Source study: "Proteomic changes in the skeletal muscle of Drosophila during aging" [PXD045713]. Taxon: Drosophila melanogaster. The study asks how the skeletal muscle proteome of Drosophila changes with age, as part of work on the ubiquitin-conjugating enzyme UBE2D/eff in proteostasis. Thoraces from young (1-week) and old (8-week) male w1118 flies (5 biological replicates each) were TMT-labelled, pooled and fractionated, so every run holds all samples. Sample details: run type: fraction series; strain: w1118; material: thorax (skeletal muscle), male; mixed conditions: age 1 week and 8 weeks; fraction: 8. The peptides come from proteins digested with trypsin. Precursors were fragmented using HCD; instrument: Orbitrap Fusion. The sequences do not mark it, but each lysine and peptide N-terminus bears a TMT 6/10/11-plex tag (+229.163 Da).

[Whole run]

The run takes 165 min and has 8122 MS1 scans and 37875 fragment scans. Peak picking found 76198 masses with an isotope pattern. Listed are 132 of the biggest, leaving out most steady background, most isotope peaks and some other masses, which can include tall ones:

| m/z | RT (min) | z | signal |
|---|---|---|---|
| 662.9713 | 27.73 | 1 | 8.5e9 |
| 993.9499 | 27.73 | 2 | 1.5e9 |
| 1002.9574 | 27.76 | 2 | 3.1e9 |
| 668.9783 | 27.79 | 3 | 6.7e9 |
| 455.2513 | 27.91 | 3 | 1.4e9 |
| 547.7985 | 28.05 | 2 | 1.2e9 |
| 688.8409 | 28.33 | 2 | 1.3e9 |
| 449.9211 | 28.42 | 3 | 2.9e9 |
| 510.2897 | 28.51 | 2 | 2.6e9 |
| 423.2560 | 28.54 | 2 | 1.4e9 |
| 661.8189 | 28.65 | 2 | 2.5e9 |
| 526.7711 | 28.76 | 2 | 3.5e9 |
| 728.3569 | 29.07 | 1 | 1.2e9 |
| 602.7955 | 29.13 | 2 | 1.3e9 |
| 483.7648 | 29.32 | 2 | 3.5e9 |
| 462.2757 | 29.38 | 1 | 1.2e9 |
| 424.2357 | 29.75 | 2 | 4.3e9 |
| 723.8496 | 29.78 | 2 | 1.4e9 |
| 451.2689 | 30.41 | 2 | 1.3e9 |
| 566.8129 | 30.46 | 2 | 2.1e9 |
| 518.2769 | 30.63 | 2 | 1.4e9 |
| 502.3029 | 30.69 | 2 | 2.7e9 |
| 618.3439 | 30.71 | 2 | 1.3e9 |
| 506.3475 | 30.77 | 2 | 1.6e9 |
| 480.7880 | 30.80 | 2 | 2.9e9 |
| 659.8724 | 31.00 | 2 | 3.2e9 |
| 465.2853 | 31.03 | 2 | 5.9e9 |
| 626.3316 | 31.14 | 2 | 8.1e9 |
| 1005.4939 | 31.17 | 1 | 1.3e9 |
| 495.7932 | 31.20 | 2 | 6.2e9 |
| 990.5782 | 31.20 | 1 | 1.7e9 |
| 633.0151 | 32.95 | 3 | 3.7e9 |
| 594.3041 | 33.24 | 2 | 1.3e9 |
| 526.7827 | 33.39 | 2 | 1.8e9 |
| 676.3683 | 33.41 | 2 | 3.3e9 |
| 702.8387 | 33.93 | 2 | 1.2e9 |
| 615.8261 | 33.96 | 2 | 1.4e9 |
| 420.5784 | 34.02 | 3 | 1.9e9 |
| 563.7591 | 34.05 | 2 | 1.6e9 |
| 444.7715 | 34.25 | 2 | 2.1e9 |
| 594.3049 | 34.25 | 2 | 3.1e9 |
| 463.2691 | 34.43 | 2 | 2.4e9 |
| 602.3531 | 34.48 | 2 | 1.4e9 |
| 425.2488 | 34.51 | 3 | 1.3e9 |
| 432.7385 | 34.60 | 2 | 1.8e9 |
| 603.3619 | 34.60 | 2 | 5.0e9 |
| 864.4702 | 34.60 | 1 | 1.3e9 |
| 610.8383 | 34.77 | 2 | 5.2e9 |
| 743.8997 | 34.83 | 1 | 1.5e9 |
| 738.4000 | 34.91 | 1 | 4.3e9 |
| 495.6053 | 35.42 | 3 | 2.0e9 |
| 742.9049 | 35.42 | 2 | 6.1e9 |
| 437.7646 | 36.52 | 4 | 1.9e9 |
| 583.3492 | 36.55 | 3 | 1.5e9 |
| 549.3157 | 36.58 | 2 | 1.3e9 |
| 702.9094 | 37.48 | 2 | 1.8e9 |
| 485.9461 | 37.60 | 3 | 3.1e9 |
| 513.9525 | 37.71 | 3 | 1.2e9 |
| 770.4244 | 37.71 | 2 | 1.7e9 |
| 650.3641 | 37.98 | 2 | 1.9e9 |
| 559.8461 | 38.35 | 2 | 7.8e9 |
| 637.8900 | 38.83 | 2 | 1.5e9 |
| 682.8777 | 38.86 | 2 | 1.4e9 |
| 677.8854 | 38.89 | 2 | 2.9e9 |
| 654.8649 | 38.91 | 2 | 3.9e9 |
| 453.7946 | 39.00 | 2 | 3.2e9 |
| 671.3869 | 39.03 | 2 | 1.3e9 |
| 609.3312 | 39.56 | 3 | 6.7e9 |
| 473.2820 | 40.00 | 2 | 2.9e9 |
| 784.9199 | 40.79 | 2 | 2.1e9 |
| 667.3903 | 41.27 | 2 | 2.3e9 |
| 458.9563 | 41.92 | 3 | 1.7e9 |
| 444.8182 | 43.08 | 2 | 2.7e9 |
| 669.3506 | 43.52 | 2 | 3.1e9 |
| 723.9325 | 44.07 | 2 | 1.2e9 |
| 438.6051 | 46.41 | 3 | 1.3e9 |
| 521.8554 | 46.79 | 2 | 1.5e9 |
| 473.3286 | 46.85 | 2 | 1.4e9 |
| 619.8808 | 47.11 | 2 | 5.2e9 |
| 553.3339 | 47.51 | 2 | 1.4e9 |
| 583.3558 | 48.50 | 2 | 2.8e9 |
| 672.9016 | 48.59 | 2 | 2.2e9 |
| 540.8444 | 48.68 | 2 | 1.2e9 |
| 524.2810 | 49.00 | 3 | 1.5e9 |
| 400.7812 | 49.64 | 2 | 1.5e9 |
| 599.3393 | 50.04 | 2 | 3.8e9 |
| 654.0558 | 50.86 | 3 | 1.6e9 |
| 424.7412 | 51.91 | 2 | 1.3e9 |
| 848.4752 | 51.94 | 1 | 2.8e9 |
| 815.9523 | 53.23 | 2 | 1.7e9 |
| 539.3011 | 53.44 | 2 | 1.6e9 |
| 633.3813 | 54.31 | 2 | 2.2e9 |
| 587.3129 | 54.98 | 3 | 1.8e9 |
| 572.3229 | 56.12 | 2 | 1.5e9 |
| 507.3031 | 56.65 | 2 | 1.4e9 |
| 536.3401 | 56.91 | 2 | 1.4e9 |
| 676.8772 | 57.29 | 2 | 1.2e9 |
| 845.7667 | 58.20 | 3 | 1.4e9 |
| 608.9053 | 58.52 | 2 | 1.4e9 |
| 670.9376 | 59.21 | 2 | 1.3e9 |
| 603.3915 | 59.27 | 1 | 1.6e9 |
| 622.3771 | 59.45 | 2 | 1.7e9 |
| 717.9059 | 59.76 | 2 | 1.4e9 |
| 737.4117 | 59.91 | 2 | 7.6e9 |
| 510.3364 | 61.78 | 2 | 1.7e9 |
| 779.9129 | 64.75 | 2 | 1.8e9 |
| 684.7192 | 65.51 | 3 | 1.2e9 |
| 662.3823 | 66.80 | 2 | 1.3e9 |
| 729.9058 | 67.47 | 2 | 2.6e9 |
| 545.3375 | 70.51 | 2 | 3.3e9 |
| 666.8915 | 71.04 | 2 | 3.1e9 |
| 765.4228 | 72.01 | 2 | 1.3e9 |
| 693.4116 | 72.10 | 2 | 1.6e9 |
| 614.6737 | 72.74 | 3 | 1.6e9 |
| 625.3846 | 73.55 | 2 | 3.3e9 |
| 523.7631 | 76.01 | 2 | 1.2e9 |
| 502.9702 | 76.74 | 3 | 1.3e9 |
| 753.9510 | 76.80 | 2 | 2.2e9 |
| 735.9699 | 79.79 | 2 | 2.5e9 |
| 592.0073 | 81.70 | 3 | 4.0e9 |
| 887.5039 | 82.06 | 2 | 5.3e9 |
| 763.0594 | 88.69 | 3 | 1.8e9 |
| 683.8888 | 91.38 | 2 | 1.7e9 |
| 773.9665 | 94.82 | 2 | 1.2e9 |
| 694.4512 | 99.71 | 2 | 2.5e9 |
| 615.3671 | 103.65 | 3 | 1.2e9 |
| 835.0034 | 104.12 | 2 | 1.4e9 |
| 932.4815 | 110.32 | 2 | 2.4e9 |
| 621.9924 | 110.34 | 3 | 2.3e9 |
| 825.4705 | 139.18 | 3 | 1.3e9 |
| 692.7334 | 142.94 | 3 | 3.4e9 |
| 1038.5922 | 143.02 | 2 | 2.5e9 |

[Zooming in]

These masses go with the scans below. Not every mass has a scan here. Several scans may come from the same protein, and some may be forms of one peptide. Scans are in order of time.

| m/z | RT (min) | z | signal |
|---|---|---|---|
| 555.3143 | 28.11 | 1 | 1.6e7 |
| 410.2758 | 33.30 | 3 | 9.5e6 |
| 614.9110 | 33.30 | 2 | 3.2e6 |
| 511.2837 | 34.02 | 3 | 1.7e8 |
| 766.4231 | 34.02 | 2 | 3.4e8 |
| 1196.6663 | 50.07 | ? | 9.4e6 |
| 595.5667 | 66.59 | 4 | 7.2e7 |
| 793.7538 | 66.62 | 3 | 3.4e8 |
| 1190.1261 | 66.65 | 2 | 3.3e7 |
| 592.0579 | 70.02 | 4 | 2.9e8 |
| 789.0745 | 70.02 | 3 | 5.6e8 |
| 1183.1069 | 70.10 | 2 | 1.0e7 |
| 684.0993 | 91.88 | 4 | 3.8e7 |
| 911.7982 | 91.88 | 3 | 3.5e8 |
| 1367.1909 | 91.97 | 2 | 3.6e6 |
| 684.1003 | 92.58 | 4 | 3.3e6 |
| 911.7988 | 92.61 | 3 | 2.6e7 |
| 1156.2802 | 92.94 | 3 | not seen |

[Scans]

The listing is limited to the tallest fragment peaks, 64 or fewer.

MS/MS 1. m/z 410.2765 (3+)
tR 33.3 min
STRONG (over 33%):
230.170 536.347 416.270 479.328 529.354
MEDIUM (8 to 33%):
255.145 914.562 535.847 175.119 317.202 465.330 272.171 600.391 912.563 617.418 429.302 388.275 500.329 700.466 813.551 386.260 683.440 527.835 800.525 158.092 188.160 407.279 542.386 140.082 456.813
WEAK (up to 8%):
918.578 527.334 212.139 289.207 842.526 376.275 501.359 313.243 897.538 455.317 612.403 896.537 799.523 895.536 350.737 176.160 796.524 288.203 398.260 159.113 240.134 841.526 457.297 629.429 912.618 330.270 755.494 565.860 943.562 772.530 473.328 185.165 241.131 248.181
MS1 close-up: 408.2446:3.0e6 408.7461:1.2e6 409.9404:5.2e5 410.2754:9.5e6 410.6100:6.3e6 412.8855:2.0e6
Fragment ions:
m/z 175.12: y(1) +R
m/z 272.17: y(2) +P
m/z 629.43: y(3) +K
m/z 700.47: y(4) +A
m/z 350.74: y(4)²⁺
m/z 813.55: y(5) +I
m/z 407.28: y(5)²⁺
m/z 912.62: y(6) +V
m/z 456.81: y(6)²⁺
m/z 317.20: b(1) +S
m/z 416.27: b(2) +V
m/z 529.35: b(3) +I
m/z 600.39: b(4) +A
m/z 479.33: b(5)²⁺ +K
m/z 158.09: y(1)-NH3
m/z 255.15: y(2)-NH3
m/z 612.40: y(3)-NH3
m/z 683.44: y(4)-NH3
m/z 796.52: y(5)-NH3
m/z 398.26: b(2)-H2O
m/z 289.21: a(1)
m/z 388.28: a(2)
m/z 501.36: a(3)
m/z 429.30: internal-AK
m/z 455.32: internal-KP
m/z 542.39: internal-IAK
m/z 230.17: tag ion
What it could be: {"SVIAKPR": "99%"}
Protein: Bent, isoform F (bt, D1YSG0)

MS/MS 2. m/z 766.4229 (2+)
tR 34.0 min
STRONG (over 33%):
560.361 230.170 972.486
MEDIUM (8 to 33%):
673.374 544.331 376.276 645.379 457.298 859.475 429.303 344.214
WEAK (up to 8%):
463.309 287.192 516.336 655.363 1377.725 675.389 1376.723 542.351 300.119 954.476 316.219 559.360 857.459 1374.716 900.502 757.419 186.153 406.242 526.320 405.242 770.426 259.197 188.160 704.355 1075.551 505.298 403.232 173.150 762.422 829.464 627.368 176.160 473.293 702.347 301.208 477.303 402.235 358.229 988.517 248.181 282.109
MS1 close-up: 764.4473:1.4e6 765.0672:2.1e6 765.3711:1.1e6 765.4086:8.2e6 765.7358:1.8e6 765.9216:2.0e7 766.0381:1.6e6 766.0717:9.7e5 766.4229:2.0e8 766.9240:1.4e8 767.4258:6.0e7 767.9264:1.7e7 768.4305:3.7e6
Fragment ions:
m/z 376.28: y(1) +K
m/z 463.31: y(2) +S
m/z 560.36: y(3) +P
m/z 675.39: y(4) +D
m/z 762.42: y(5) +S
m/z 859.48: y(6) +P
m/z 988.52: y(7) +E
m/z 1075.55: y(8) +S
m/z 287.19: b(1) +G
m/z 344.21: b(2) +G
m/z 457.30: b(3) +L
m/z 544.33: b(4) +S
m/z 673.37: b(5) +E
m/z 770.43: b(6) +P
m/z 857.46: b(7) +S
m/z 972.49: b(8) +D
m/z 542.35: y(3)-H2O
m/z 526.32: b(4)-H2O
m/z 655.36: b(5)-H2O
m/z 954.48: b(8)-H2O
m/z 259.20: a(1)
m/z 316.22: a(2)
m/z 429.30: a(3)
m/z 516.34: a(4)
m/z 645.38: a(5)
m/z 829.46: a(7)
m/z 757.42: precursor-H2O²⁺
m/z 282.11: internal-PSD-H2O
m/z 300.12: internal-PSD
m/z 230.17: tag ion
What it could be: {"GGLSEPSDPSK": "99%"}
Protein: Bent, isoform F (bt, D1YSG0)

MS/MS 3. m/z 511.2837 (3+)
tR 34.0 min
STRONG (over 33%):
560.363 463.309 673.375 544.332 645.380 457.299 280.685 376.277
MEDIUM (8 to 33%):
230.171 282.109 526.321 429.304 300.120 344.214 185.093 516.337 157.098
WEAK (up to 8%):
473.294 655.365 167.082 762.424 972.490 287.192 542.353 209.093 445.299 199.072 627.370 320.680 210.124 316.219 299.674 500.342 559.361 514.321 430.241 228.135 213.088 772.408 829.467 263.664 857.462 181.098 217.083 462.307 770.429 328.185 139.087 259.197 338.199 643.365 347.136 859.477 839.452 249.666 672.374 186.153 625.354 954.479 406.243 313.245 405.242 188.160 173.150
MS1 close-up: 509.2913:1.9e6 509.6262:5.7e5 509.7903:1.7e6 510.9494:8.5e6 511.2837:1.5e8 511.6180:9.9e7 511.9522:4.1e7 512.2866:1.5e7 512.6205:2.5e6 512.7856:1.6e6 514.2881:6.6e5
The same neutral mass as scan 2, in a different charge state and at about the same time. The peaks in common include scan 2's b(6), b(7), b(8), y(1), y(2), y(3), y(5) and y(6).
Fragment ions:
m/z 376.28: y(1) +K
m/z 463.31: y(2) +S
m/z 560.36: y(3) +P
m/z 280.69: y(3)²⁺
m/z 338.20: y(4)²⁺ +D
m/z 762.42: y(5) +S
m/z 859.48: y(6) +P
m/z 430.24: y(6)²⁺
m/z 287.19: b(1) +G
m/z 344.21: b(2) +G
m/z 457.30: b(3) +L
m/z 544.33: b(4) +S
m/z 673.38: b(5) +E
m/z 770.43: b(6) +P
m/z 857.46: b(7) +S
m/z 972.49: b(8) +D
m/z 445.30: y(2)-H2O
m/z 542.35: y(3)-H2O
m/z 526.32: b(4)-H2O
m/z 655.37: b(5)-H2O
m/z 839.45: b(7)-H2O
m/z 954.48: b(8)-H2O
m/z 259.20: a(1)
m/z 316.22: a(2)
m/z 429.30: a(3)
m/z 516.34: a(4)
m/z 645.38: a(5)
m/z 829.47: a(7)
m/z 157.10: internal-PS-CO
m/z 167.08: internal-PS-H2O
m/z 185.09: internal-PS
m/z 199.07: internal-SE-H2O
m/z 213.09: internal-DP
m/z 217.08: internal-SE
m/z 282.11: internal-PSD-H2O
m/z 300.12: internal-PSD
m/z 230.17: tag ion
What it could be: {"GGLSEPSDPSK": "99%"}
Protein: Bent, isoform F (bt, D1YSG0)

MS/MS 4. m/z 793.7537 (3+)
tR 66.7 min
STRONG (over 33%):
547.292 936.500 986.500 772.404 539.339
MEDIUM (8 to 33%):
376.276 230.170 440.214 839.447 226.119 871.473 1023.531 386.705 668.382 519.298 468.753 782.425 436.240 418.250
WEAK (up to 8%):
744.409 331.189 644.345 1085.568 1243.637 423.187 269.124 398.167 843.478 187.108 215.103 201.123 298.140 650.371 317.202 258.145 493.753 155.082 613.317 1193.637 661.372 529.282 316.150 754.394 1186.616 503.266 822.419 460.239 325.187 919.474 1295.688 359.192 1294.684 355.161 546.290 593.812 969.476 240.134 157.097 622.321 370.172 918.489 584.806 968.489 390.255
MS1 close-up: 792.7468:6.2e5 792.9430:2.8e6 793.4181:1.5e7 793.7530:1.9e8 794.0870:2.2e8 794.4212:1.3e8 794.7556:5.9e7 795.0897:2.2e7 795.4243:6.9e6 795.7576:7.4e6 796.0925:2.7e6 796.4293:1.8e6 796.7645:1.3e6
Fragment ions:
m/z 376.28: y(1) +K
m/z 539.34: y(2) +Y
m/z 668.38: y(3) +E
m/z 782.43: y(4) +N
m/z 839.45: y(5) +G
m/z 936.50: y(6) +P
m/z 468.75: y(6)²⁺
m/z 1023.53: y(7) +S
m/z 1193.64: y(9) +GL
m/z 1294.68: y(10) +T
m/z 317.20: b(1) +S
m/z 418.25: b(2) +T
m/z 547.29: b(3) +E
m/z 644.35: b(4) +P
m/z 772.40: b(5) +Q
m/z 871.47: b(6) +V
m/z 986.50: b(7) +D
m/z 1085.57: b(8) +V
m/z 1186.62: b(9) +T
m/z 1243.64: b(10) +G
m/z 650.37: y(3)-H2O
m/z 822.42: y(5)-NH3
m/z 918.49: y(6)-H2O
m/z 919.47: y(6)-NH3
m/z 460.24: y(6)-NH3²⁺
m/z 503.27: y(7)-H2O²⁺
m/z 529.28: b(3)-H2O
m/z 754.39: b(5)-H2O
m/z 968.49: b(7)-H2O
m/z 969.48: b(7)-NH3
m/z 390.26: a(2)
m/z 519.30: a(3)
m/z 744.41: a(5)
m/z 843.48: a(6)
m/z 155.08: internal-PG
m/z 187.11: internal-VD-CO
m/z 201.12: internal-VT
m/z 215.10: internal-VD
m/z 226.12: internal-PQ
m/z 240.13: internal-VTG-H2O
m/z 258.15: internal-VTG
m/z 269.12: internal-PGN
m/z 298.14: internal-DVT-H2O
m/z 316.15: internal-DVT
m/z 325.19: internal-PQV
m/z 355.16: internal-EPQ
m/z 359.19: internal-TGLS
m/z 398.17: internal-PGNE
m/z 440.21: internal-PQVD
m/z 230.17: tag ion
m/z 1295.69: y(10) isotope
What it could be: {"STEPQVDVTGLSPGNEYK": "99%"}
Protein: Bent, isoform F (bt, D1YSG0)

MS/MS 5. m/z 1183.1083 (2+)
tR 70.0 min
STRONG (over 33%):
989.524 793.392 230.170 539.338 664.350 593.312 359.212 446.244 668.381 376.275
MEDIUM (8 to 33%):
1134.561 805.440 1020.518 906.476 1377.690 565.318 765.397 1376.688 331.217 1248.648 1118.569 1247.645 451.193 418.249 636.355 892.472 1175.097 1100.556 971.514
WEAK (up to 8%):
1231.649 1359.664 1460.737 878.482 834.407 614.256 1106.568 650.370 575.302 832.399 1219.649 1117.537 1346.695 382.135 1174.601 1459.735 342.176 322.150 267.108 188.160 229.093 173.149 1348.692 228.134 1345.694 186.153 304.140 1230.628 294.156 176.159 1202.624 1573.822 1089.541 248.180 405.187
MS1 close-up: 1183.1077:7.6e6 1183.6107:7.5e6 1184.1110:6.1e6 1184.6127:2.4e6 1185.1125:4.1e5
Fragment ions:
m/z 376.28: y(1) +K
m/z 539.34: y(2) +Y
m/z 668.38: y(3) +E
m/z 805.44: y(4) +H
m/z 892.47: y(5) +S
m/z 989.52: y(6) +P
m/z 1118.57: y(7) +E
m/z 1231.65: y(8) +L
m/z 1345.69: y(9) +N
m/z 1459.74: y(10) +N
m/z 359.21: b(1) +E
m/z 446.24: b(2) +S
m/z 593.31: b(3) +F
m/z 664.35: b(4) +A
m/z 793.39: b(5) +E
m/z 906.48: b(6) +L
m/z 1020.52: b(7) +N
m/z 1134.56: b(8) +N
m/z 1247.65: b(9) +L
m/z 1376.69: b(10) +E
m/z 650.37: y(3)-H2O
m/z 971.51: y(6)-H2O
m/z 1100.56: y(7)-H2O
m/z 575.30: b(3)-H2O
m/z 1117.54: b(8)-NH3
m/z 1230.63: b(9)-NH3
m/z 1359.66: b(10)-NH3
m/z 331.22: a(1)
m/z 418.25: a(2)
m/z 565.32: a(3)
m/z 636.36: a(4)
m/z 765.40: a(5)
m/z 878.48: a(6)
m/z 1106.57: a(8)
m/z 1219.65: a(9)
m/z 1348.69: a(10)
m/z 1174.60: precursor-NH3²⁺
m/z 228.13: internal-LN
m/z 229.09: internal-NN
m/z 267.11: internal-HE
m/z 304.14: internal-PSH-H2O
m/z 322.15: internal-PSH
m/z 342.18: internal-LNN
m/z 451.19: internal-EPSH
m/z 614.26: internal-PSHEY
m/z 230.17: tag ion
m/z 1175.10: precursor-NH3²⁺ isotope
m/z 1248.65: b(9) isotope
m/z 1346.70: y(9) isotope
m/z 1377.69: b(10) isotope
m/z 1460.74: y(10) isotope
What it could be: {"ESFAELNNLEPSHEYK": "99%"}
Protein: Bent, isoform F (bt, D1YSG0)

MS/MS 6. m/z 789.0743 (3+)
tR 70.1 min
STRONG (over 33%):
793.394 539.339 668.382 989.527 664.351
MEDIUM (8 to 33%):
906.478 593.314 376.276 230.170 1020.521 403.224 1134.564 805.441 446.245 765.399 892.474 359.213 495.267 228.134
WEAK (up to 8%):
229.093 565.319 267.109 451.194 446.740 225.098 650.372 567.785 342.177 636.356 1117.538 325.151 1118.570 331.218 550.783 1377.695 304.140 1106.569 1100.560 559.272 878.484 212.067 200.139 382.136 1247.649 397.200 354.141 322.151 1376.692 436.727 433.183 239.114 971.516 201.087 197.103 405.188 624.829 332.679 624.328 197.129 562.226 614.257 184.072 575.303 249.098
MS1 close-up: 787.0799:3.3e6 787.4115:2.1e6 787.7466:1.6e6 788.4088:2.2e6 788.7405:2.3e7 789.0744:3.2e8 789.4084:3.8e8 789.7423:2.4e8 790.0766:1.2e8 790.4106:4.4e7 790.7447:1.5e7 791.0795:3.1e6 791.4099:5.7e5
The same neutral mass as scan 5, at another charge and at about the same time. Recurring here: that scan's b(10), y(1), y(2), y(3), y(4), y(5), y(6) and y(7).
Fragment ions:
m/z 376.28: y(1) +K
m/z 539.34: y(2) +Y
m/z 668.38: y(3) +E
m/z 805.44: y(4) +H
m/z 403.22: y(4)²⁺
m/z 892.47: y(5) +S
m/z 446.74: y(5)²⁺
m/z 989.53: y(6) +P
m/z 495.27: y(6)²⁺
m/z 1118.57: y(7) +E
m/z 359.21: b(1) +E
m/z 446.25: b(2) +S
m/z 593.31: b(3) +F
m/z 664.35: b(4) +A
m/z 793.39: b(5) +E
m/z 906.48: b(6) +L
m/z 1020.52: b(7) +N
m/z 1134.56: b(8) +N
m/z 1247.65: b(9) +L
m/z 1376.69: b(10) +E
m/z 650.37: y(3)-H2O
m/z 971.52: y(6)-H2O
m/z 1100.56: y(7)-H2O
m/z 550.78: y(7)-H2O²⁺
m/z 575.30: b(3)-H2O
m/z 1117.54: b(8)-NH3
m/z 331.22: a(1)
m/z 565.32: a(3)
m/z 636.36: a(4)
m/z 765.40: a(5)
m/z 878.48: a(6)
m/z 1106.57: a(8)
m/z 197.10: internal-SH-CO
m/z 200.14: internal-LN-CO
m/z 201.09: internal-AE
m/z 225.10: internal-SH
m/z 228.13: internal-LN
m/z 229.09: internal-NN
m/z 239.11: internal-HE-CO
m/z 249.10: internal-HE-H2O
m/z 267.11: internal-HE
m/z 304.14: internal-PSH-H2O
m/z 322.15: internal-PSH
m/z 342.18: internal-LNN
m/z 354.14: internal-SHE
m/z 451.19: internal-EPSH
m/z 614.26: internal-PSHEY
m/z 230.17: tag ion
m/z 1377.70: b(10) isotope
What it could be: {"ESFAELNNLEPSHEYK": "99%"}
Protein: Bent, isoform F (bt, D1YSG0)

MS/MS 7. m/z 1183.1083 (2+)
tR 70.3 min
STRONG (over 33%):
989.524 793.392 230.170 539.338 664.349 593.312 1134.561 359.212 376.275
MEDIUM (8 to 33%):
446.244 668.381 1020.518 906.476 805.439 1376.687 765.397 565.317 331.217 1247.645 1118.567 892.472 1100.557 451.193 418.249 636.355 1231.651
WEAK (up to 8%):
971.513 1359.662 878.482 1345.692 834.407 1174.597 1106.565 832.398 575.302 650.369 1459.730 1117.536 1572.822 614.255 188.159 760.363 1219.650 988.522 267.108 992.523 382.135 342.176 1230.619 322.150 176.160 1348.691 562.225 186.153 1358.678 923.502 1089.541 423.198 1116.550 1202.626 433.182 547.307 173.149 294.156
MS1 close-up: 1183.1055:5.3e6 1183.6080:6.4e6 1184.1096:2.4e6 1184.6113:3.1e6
Same precursor as scan 5 and at about the same time. Shared peaks include scan 5's y(3), y(4), y(5), y(6), y(7), y(8), y(9) and y(10).
Fragment ions:
m/z 376.28: y(1) +K
m/z 539.34: y(2) +Y
m/z 668.38: y(3) +E
m/z 805.44: y(4) +H
m/z 892.47: y(5) +S
m/z 989.52: y(6) +P
m/z 1118.57: y(7) +E
m/z 1231.65: y(8) +L
m/z 1345.69: y(9) +N
m/z 1459.73: y(10) +N
m/z 1572.82: y(11) +L
m/z 359.21: b(1) +E
m/z 446.24: b(2) +S
m/z 593.31: b(3) +F
m/z 664.35: b(4) +A
m/z 793.39: b(5) +E
m/z 906.48: b(6) +L
m/z 1020.52: b(7) +N
m/z 1134.56: b(8) +N
m/z 1247.65: b(9) +L
m/z 1376.69: b(10) +E
m/z 650.37: y(3)-H2O
m/z 971.51: y(6)-H2O
m/z 1100.56: y(7)-H2O
m/z 575.30: b(3)-H2O
m/z 1116.55: b(8)-H2O
m/z 1117.54: b(8)-NH3
m/z 1230.62: b(9)-NH3
m/z 1358.68: b(10)-H2O
m/z 1359.66: b(10)-NH3
m/z 331.22: a(1)
m/z 418.25: a(2)
m/z 565.32: a(3)
m/z 636.36: a(4)
m/z 765.40: a(5)
m/z 878.48: a(6)
m/z 992.52: a(7)
m/z 1106.57: a(8)
m/z 1219.65: a(9)
m/z 1348.69: a(10)
m/z 1174.60: precursor-NH3²⁺
m/z 267.11: internal-HE
m/z 322.15: internal-PSH
m/z 342.18: internal-LNN
m/z 451.19: internal-EPSH
m/z 614.26: internal-PSHEY
m/z 230.17: tag ion
What it could be: {"ESFAELNNLEPSHEYK": "99%"}
Protein: Bent, isoform F (bt, D1YSG0)

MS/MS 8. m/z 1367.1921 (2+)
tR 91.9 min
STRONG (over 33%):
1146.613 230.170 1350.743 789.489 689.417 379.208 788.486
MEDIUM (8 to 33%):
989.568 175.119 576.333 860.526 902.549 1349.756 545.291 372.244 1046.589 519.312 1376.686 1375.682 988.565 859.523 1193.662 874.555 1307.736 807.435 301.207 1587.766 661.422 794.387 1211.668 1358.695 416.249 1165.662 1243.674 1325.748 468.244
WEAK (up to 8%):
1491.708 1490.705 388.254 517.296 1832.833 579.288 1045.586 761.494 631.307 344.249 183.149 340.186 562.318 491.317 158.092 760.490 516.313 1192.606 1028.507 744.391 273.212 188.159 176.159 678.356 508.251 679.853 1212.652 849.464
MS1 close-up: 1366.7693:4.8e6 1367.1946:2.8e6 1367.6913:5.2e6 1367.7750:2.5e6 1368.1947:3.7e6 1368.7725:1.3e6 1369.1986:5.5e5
Fragment ions:
m/z 175.12: y(1) +R
m/z 516.31: y(4) +LVE
m/z 807.44: y(6) +QY
m/z 1146.61: y(9) +PIE
m/z 1375.68: y(12) +GGD
m/z 1490.71: y(13) +D
m/z 416.25: b(1) +W
m/z 545.29: b(2) +E
m/z 902.55: b(3) +K
m/z 1243.67: b(6) +PED
m/z 1358.70: b(7) +D
m/z 1587.77: b(10) +GGD
m/z 794.39: b(10)²⁺
m/z 158.09: y(1)-NH3
m/z 388.25: a(1)
m/z 517.30: a(2)
m/z 874.56: a(3)
m/z 340.19: internal-PIE
m/z 468.24: internal-PIEQ
m/z 631.31: internal-PIEQY
m/z 744.39: internal-PIEQYL
m/z 230.17: tag ion
m/z 1376.69: y(12) isotope
m/z 1491.71: y(13) isotope
What it could be: {"WEKPEDDGGDPIEQYLVER": "99%"}
Protein: Bent, isoform F (bt, D1YSG0)

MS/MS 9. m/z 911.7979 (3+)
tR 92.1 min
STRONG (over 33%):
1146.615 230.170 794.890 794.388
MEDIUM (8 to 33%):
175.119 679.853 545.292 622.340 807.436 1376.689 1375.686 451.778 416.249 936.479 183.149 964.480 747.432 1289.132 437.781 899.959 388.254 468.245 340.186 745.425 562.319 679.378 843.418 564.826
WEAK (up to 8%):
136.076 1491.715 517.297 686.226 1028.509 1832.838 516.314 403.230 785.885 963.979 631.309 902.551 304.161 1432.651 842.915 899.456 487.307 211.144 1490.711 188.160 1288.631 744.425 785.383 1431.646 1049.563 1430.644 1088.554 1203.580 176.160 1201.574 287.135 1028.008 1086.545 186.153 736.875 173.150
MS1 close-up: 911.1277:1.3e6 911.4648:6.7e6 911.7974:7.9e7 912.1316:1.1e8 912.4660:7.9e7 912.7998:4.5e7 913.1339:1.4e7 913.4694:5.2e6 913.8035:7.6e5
The same neutral mass as scan 8, in a different charge state and at about the same time. Shared peaks include scan 8's b(3), b(10)²⁺, y(1), y(4), y(6), y(9), y(12) and y(13).
Fragment ions:
m/z 175.12: y(1) +R
m/z 304.16: y(2) +E
m/z 403.23: y(3) +V
m/z 516.31: y(4) +L
m/z 679.38: y(5) +Y
m/z 807.44: y(6) +Q
m/z 936.48: y(7) +E
m/z 1049.56: y(8) +I
m/z 1146.62: y(9) +P
m/z 1375.69: y(12) +GGD
m/z 1490.71: y(13) +D
m/z 416.25: b(1) +W
m/z 545.29: b(2) +E
m/z 902.55: b(3) +K
m/z 451.78: b(3)²⁺
m/z 564.83: b(5)²⁺ +PE
m/z 622.34: b(6)²⁺ +D
m/z 679.85: b(7)²⁺ +D
m/z 736.88: b(9)²⁺ +GG
m/z 794.39: b(10)²⁺ +D
m/z 842.92: b(11)²⁺ +P
m/z 899.46: b(12)²⁺ +I
m/z 963.98: b(13)²⁺ +E
m/z 1028.01: b(14)²⁺ +Q
m/z 287.14: y(2)-NH3
m/z 1086.55: y(17)-NH3²⁺
m/z 785.38: b(10)-H2O²⁺
m/z 388.25: a(1)
m/z 517.30: a(2)
m/z 183.15: internal-PI-CO
m/z 211.14: internal-PI
m/z 340.19: internal-PIE
m/z 468.25: internal-PIEQ
m/z 487.31: internal-EK
m/z 631.31: internal-PIEQY
m/z 136.08: Y immonium
m/z 230.17: tag ion
m/z 785.89: b(10)-H2O²⁺ isotope
m/z 794.89: b(10)²⁺ isotope
m/z 843.42: b(11)²⁺ isotope
m/z 899.96: b(12)²⁺ isotope
m/z 964.48: b(13)²⁺ isotope
m/z 1028.51: b(14)²⁺ isotope
m/z 1376.69: y(12) isotope
m/z 1491.72: y(13) isotope
What it could be: {"WEKPEDDGGDPIEQYLVER": "99%"}
Protein: Bent, isoform F (bt, D1YSG0)

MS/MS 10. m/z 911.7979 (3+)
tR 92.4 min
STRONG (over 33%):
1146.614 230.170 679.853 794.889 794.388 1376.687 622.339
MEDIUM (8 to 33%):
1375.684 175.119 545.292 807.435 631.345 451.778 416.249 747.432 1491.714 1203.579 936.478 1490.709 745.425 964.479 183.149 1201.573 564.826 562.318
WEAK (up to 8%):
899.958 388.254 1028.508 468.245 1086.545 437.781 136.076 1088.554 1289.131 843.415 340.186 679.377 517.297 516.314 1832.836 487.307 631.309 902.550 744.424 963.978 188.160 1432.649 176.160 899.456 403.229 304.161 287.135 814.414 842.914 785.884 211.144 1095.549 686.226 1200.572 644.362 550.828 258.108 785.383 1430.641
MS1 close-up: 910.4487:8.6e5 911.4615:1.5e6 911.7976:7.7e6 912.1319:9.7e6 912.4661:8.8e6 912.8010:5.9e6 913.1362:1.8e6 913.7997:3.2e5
The same precursor as scan 9 and at about the same time. The peaks in common include that scan's y(3), y(4), y(5), y(6), y(7), y(9), y(12) and y(13).
Fragment ions:
m/z 175.12: y(1) +R
m/z 304.16: y(2) +E
m/z 403.23: y(3) +V
m/z 516.31: y(4) +L
m/z 679.38: y(5) +Y
m/z 807.44: y(6) +Q
m/z 936.48: y(7) +E
m/z 1146.61: y(9) +PI
m/z 1375.68: y(12) +GGD
m/z 1490.71: y(13) +D
m/z 416.25: b(1) +W
m/z 545.29: b(2) +E
m/z 902.55: b(3) +K
m/z 451.78: b(3)²⁺
m/z 564.83: b(5)²⁺ +PE
m/z 622.34: b(6)²⁺ +D
m/z 679.85: b(7)²⁺ +D
m/z 794.39: b(10)²⁺ +GGD
m/z 842.91: b(11)²⁺ +P
m/z 899.46: b(12)²⁺ +I
m/z 963.98: b(13)²⁺ +E
m/z 287.14: y(2)-NH3
m/z 1086.55: y(17)-NH3²⁺
m/z 785.38: b(10)-H2O²⁺
m/z 388.25: a(1)
m/z 517.30: a(2)
m/z 183.15: internal-PI-CO
m/z 211.14: internal-PI
m/z 258.11: internal-EQ
m/z 340.19: internal-PIE
m/z 468.25: internal-PIEQ
m/z 487.31: internal-EK
m/z 631.31: internal-PIEQY
m/z 136.08: Y immonium
m/z 230.17: tag ion
m/z 785.88: b(10)-H2O²⁺ isotope
m/z 794.89: b(10)²⁺ isotope
m/z 843.42: b(11)²⁺ isotope
m/z 899.96: b(12)²⁺ isotope
m/z 964.48: b(13)²⁺ isotope
m/z 1376.69: y(12) isotope
m/z 1491.71: y(13) isotope
What it could be: {"WEKPEDDGGDPIEQYLVER": "99%"}
Protein: Bent, isoform F (bt, D1YSG0)

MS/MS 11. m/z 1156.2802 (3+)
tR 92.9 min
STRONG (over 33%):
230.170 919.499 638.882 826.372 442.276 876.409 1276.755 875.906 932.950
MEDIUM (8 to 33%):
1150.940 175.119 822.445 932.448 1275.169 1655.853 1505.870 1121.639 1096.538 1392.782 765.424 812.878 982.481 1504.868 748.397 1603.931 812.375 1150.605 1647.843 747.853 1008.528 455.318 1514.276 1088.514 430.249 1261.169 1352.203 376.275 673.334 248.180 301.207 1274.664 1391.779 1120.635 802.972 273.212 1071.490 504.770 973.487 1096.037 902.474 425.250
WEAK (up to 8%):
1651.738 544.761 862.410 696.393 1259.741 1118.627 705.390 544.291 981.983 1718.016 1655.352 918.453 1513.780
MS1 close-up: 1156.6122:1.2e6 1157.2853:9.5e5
Fragment ions:
m/z 175.12: y(1) +R
m/z 442.28: y(4) +GPL
m/z 765.42: y(7) +PPE
m/z 822.45: y(8) +G
m/z 919.50: y(9) +P
m/z 1276.76: y(10) +K
m/z 638.88: y(10)²⁺
m/z 1391.78: y(11) +D
m/z 696.39: y(11)²⁺
m/z 1504.87: y(12) +L
m/z 1603.93: y(13) +V
m/z 301.21: b(1) +A
m/z 430.25: b(2) +E
m/z 544.29: b(3) +N
m/z 673.33: b(4) +E
m/z 973.49: b(7) +SGR
m/z 1088.51: b(8) +D
m/z 544.76: b(8)²⁺
m/z 1651.74: b(13)
m/z 826.37: b(13)²⁺
m/z 875.91: b(14)²⁺ +V
m/z 932.45: b(15)²⁺ +I
m/z 981.98: b(16)²⁺ +V
m/z 1096.04: b(18)²⁺ +LD
m/z 1274.66: b(19)²⁺ +K
m/z 425.25: y(4)-NH3
m/z 748.40: y(7)-NH3
m/z 902.47: y(9)-NH3
m/z 1071.49: b(8)-NH3
m/z 273.21: a(1)
m/z 1150.61: precursor-NH3³⁺
m/z 455.32: internal-KP
m/z 230.17: tag ion
m/z 876.41: b(14)²⁺ isotope
m/z 932.95: b(15)²⁺ isotope
m/z 1096.54: b(18)²⁺ isotope
m/z 1150.94: precursor-NH3³⁺ isotope
m/z 1275.17: b(19)²⁺ isotope
m/z 1505.87: y(12) isotope
What it could be: {"AENESGRDEASFEVIVLDKPGPPEGPLR": "99%"}
Protein: Bent, isoform F (bt, D1YSG0)

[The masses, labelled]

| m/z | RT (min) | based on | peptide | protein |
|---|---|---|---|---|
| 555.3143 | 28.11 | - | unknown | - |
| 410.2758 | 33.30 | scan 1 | SVIAKPR | Bent, isoform F (D1YSG0) |
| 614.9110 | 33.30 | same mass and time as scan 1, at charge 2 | SVIAKPR | Bent, isoform F (D1YSG0) |
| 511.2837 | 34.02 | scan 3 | GGLSEPSDPSK | Bent, isoform F (D1YSG0) |
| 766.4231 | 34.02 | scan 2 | GGLSEPSDPSK | Bent, isoform F (D1YSG0) |
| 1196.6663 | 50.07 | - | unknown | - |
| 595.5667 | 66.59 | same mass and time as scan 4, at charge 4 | STEPQVDVTGLSPGNEYK | Bent, isoform F (D1YSG0) |
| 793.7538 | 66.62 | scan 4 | STEPQVDVTGLSPGNEYK | Bent, isoform F (D1YSG0) |
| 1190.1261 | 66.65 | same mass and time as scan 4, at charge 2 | STEPQVDVTGLSPGNEYK | Bent, isoform F (D1YSG0) |
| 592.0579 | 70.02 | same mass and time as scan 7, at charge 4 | ESFAELNNLEPSHEYK | Bent, isoform F (D1YSG0) |
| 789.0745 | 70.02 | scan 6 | ESFAELNNLEPSHEYK | Bent, isoform F (D1YSG0) |
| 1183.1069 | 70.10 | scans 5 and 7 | ESFAELNNLEPSHEYK | Bent, isoform F (D1YSG0) |
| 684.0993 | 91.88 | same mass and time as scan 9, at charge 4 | WEKPEDDGGDPIEQYLVER | Bent, isoform F (D1YSG0) |
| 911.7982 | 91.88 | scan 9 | WEKPEDDGGDPIEQYLVER | Bent, isoform F (D1YSG0) |
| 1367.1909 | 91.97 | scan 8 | WEKPEDDGGDPIEQYLVER | Bent, isoform F (D1YSG0) |
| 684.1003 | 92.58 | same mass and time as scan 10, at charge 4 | WEKPEDDGGDPIEQYLVER | Bent, isoform F (D1YSG0) |
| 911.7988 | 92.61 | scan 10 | WEKPEDDGGDPIEQYLVER | Bent, isoform F (D1YSG0) |
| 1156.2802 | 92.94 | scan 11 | AENESGRDEASFEVIVLDKPGPPEGPLR | Bent, isoform F (D1YSG0) |

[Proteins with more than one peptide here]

- Scans 1, 2, 3, 4, 5, 6, 7, 8, 9, 10 and 11: 6 peptides of Bent, isoform F (bt, D1YSG0). These scans cover residues 3785-3791, 3910-3928, 4166-4193, 4240-4255, 4664-4674 and 4832-4849 of its 8933 residues.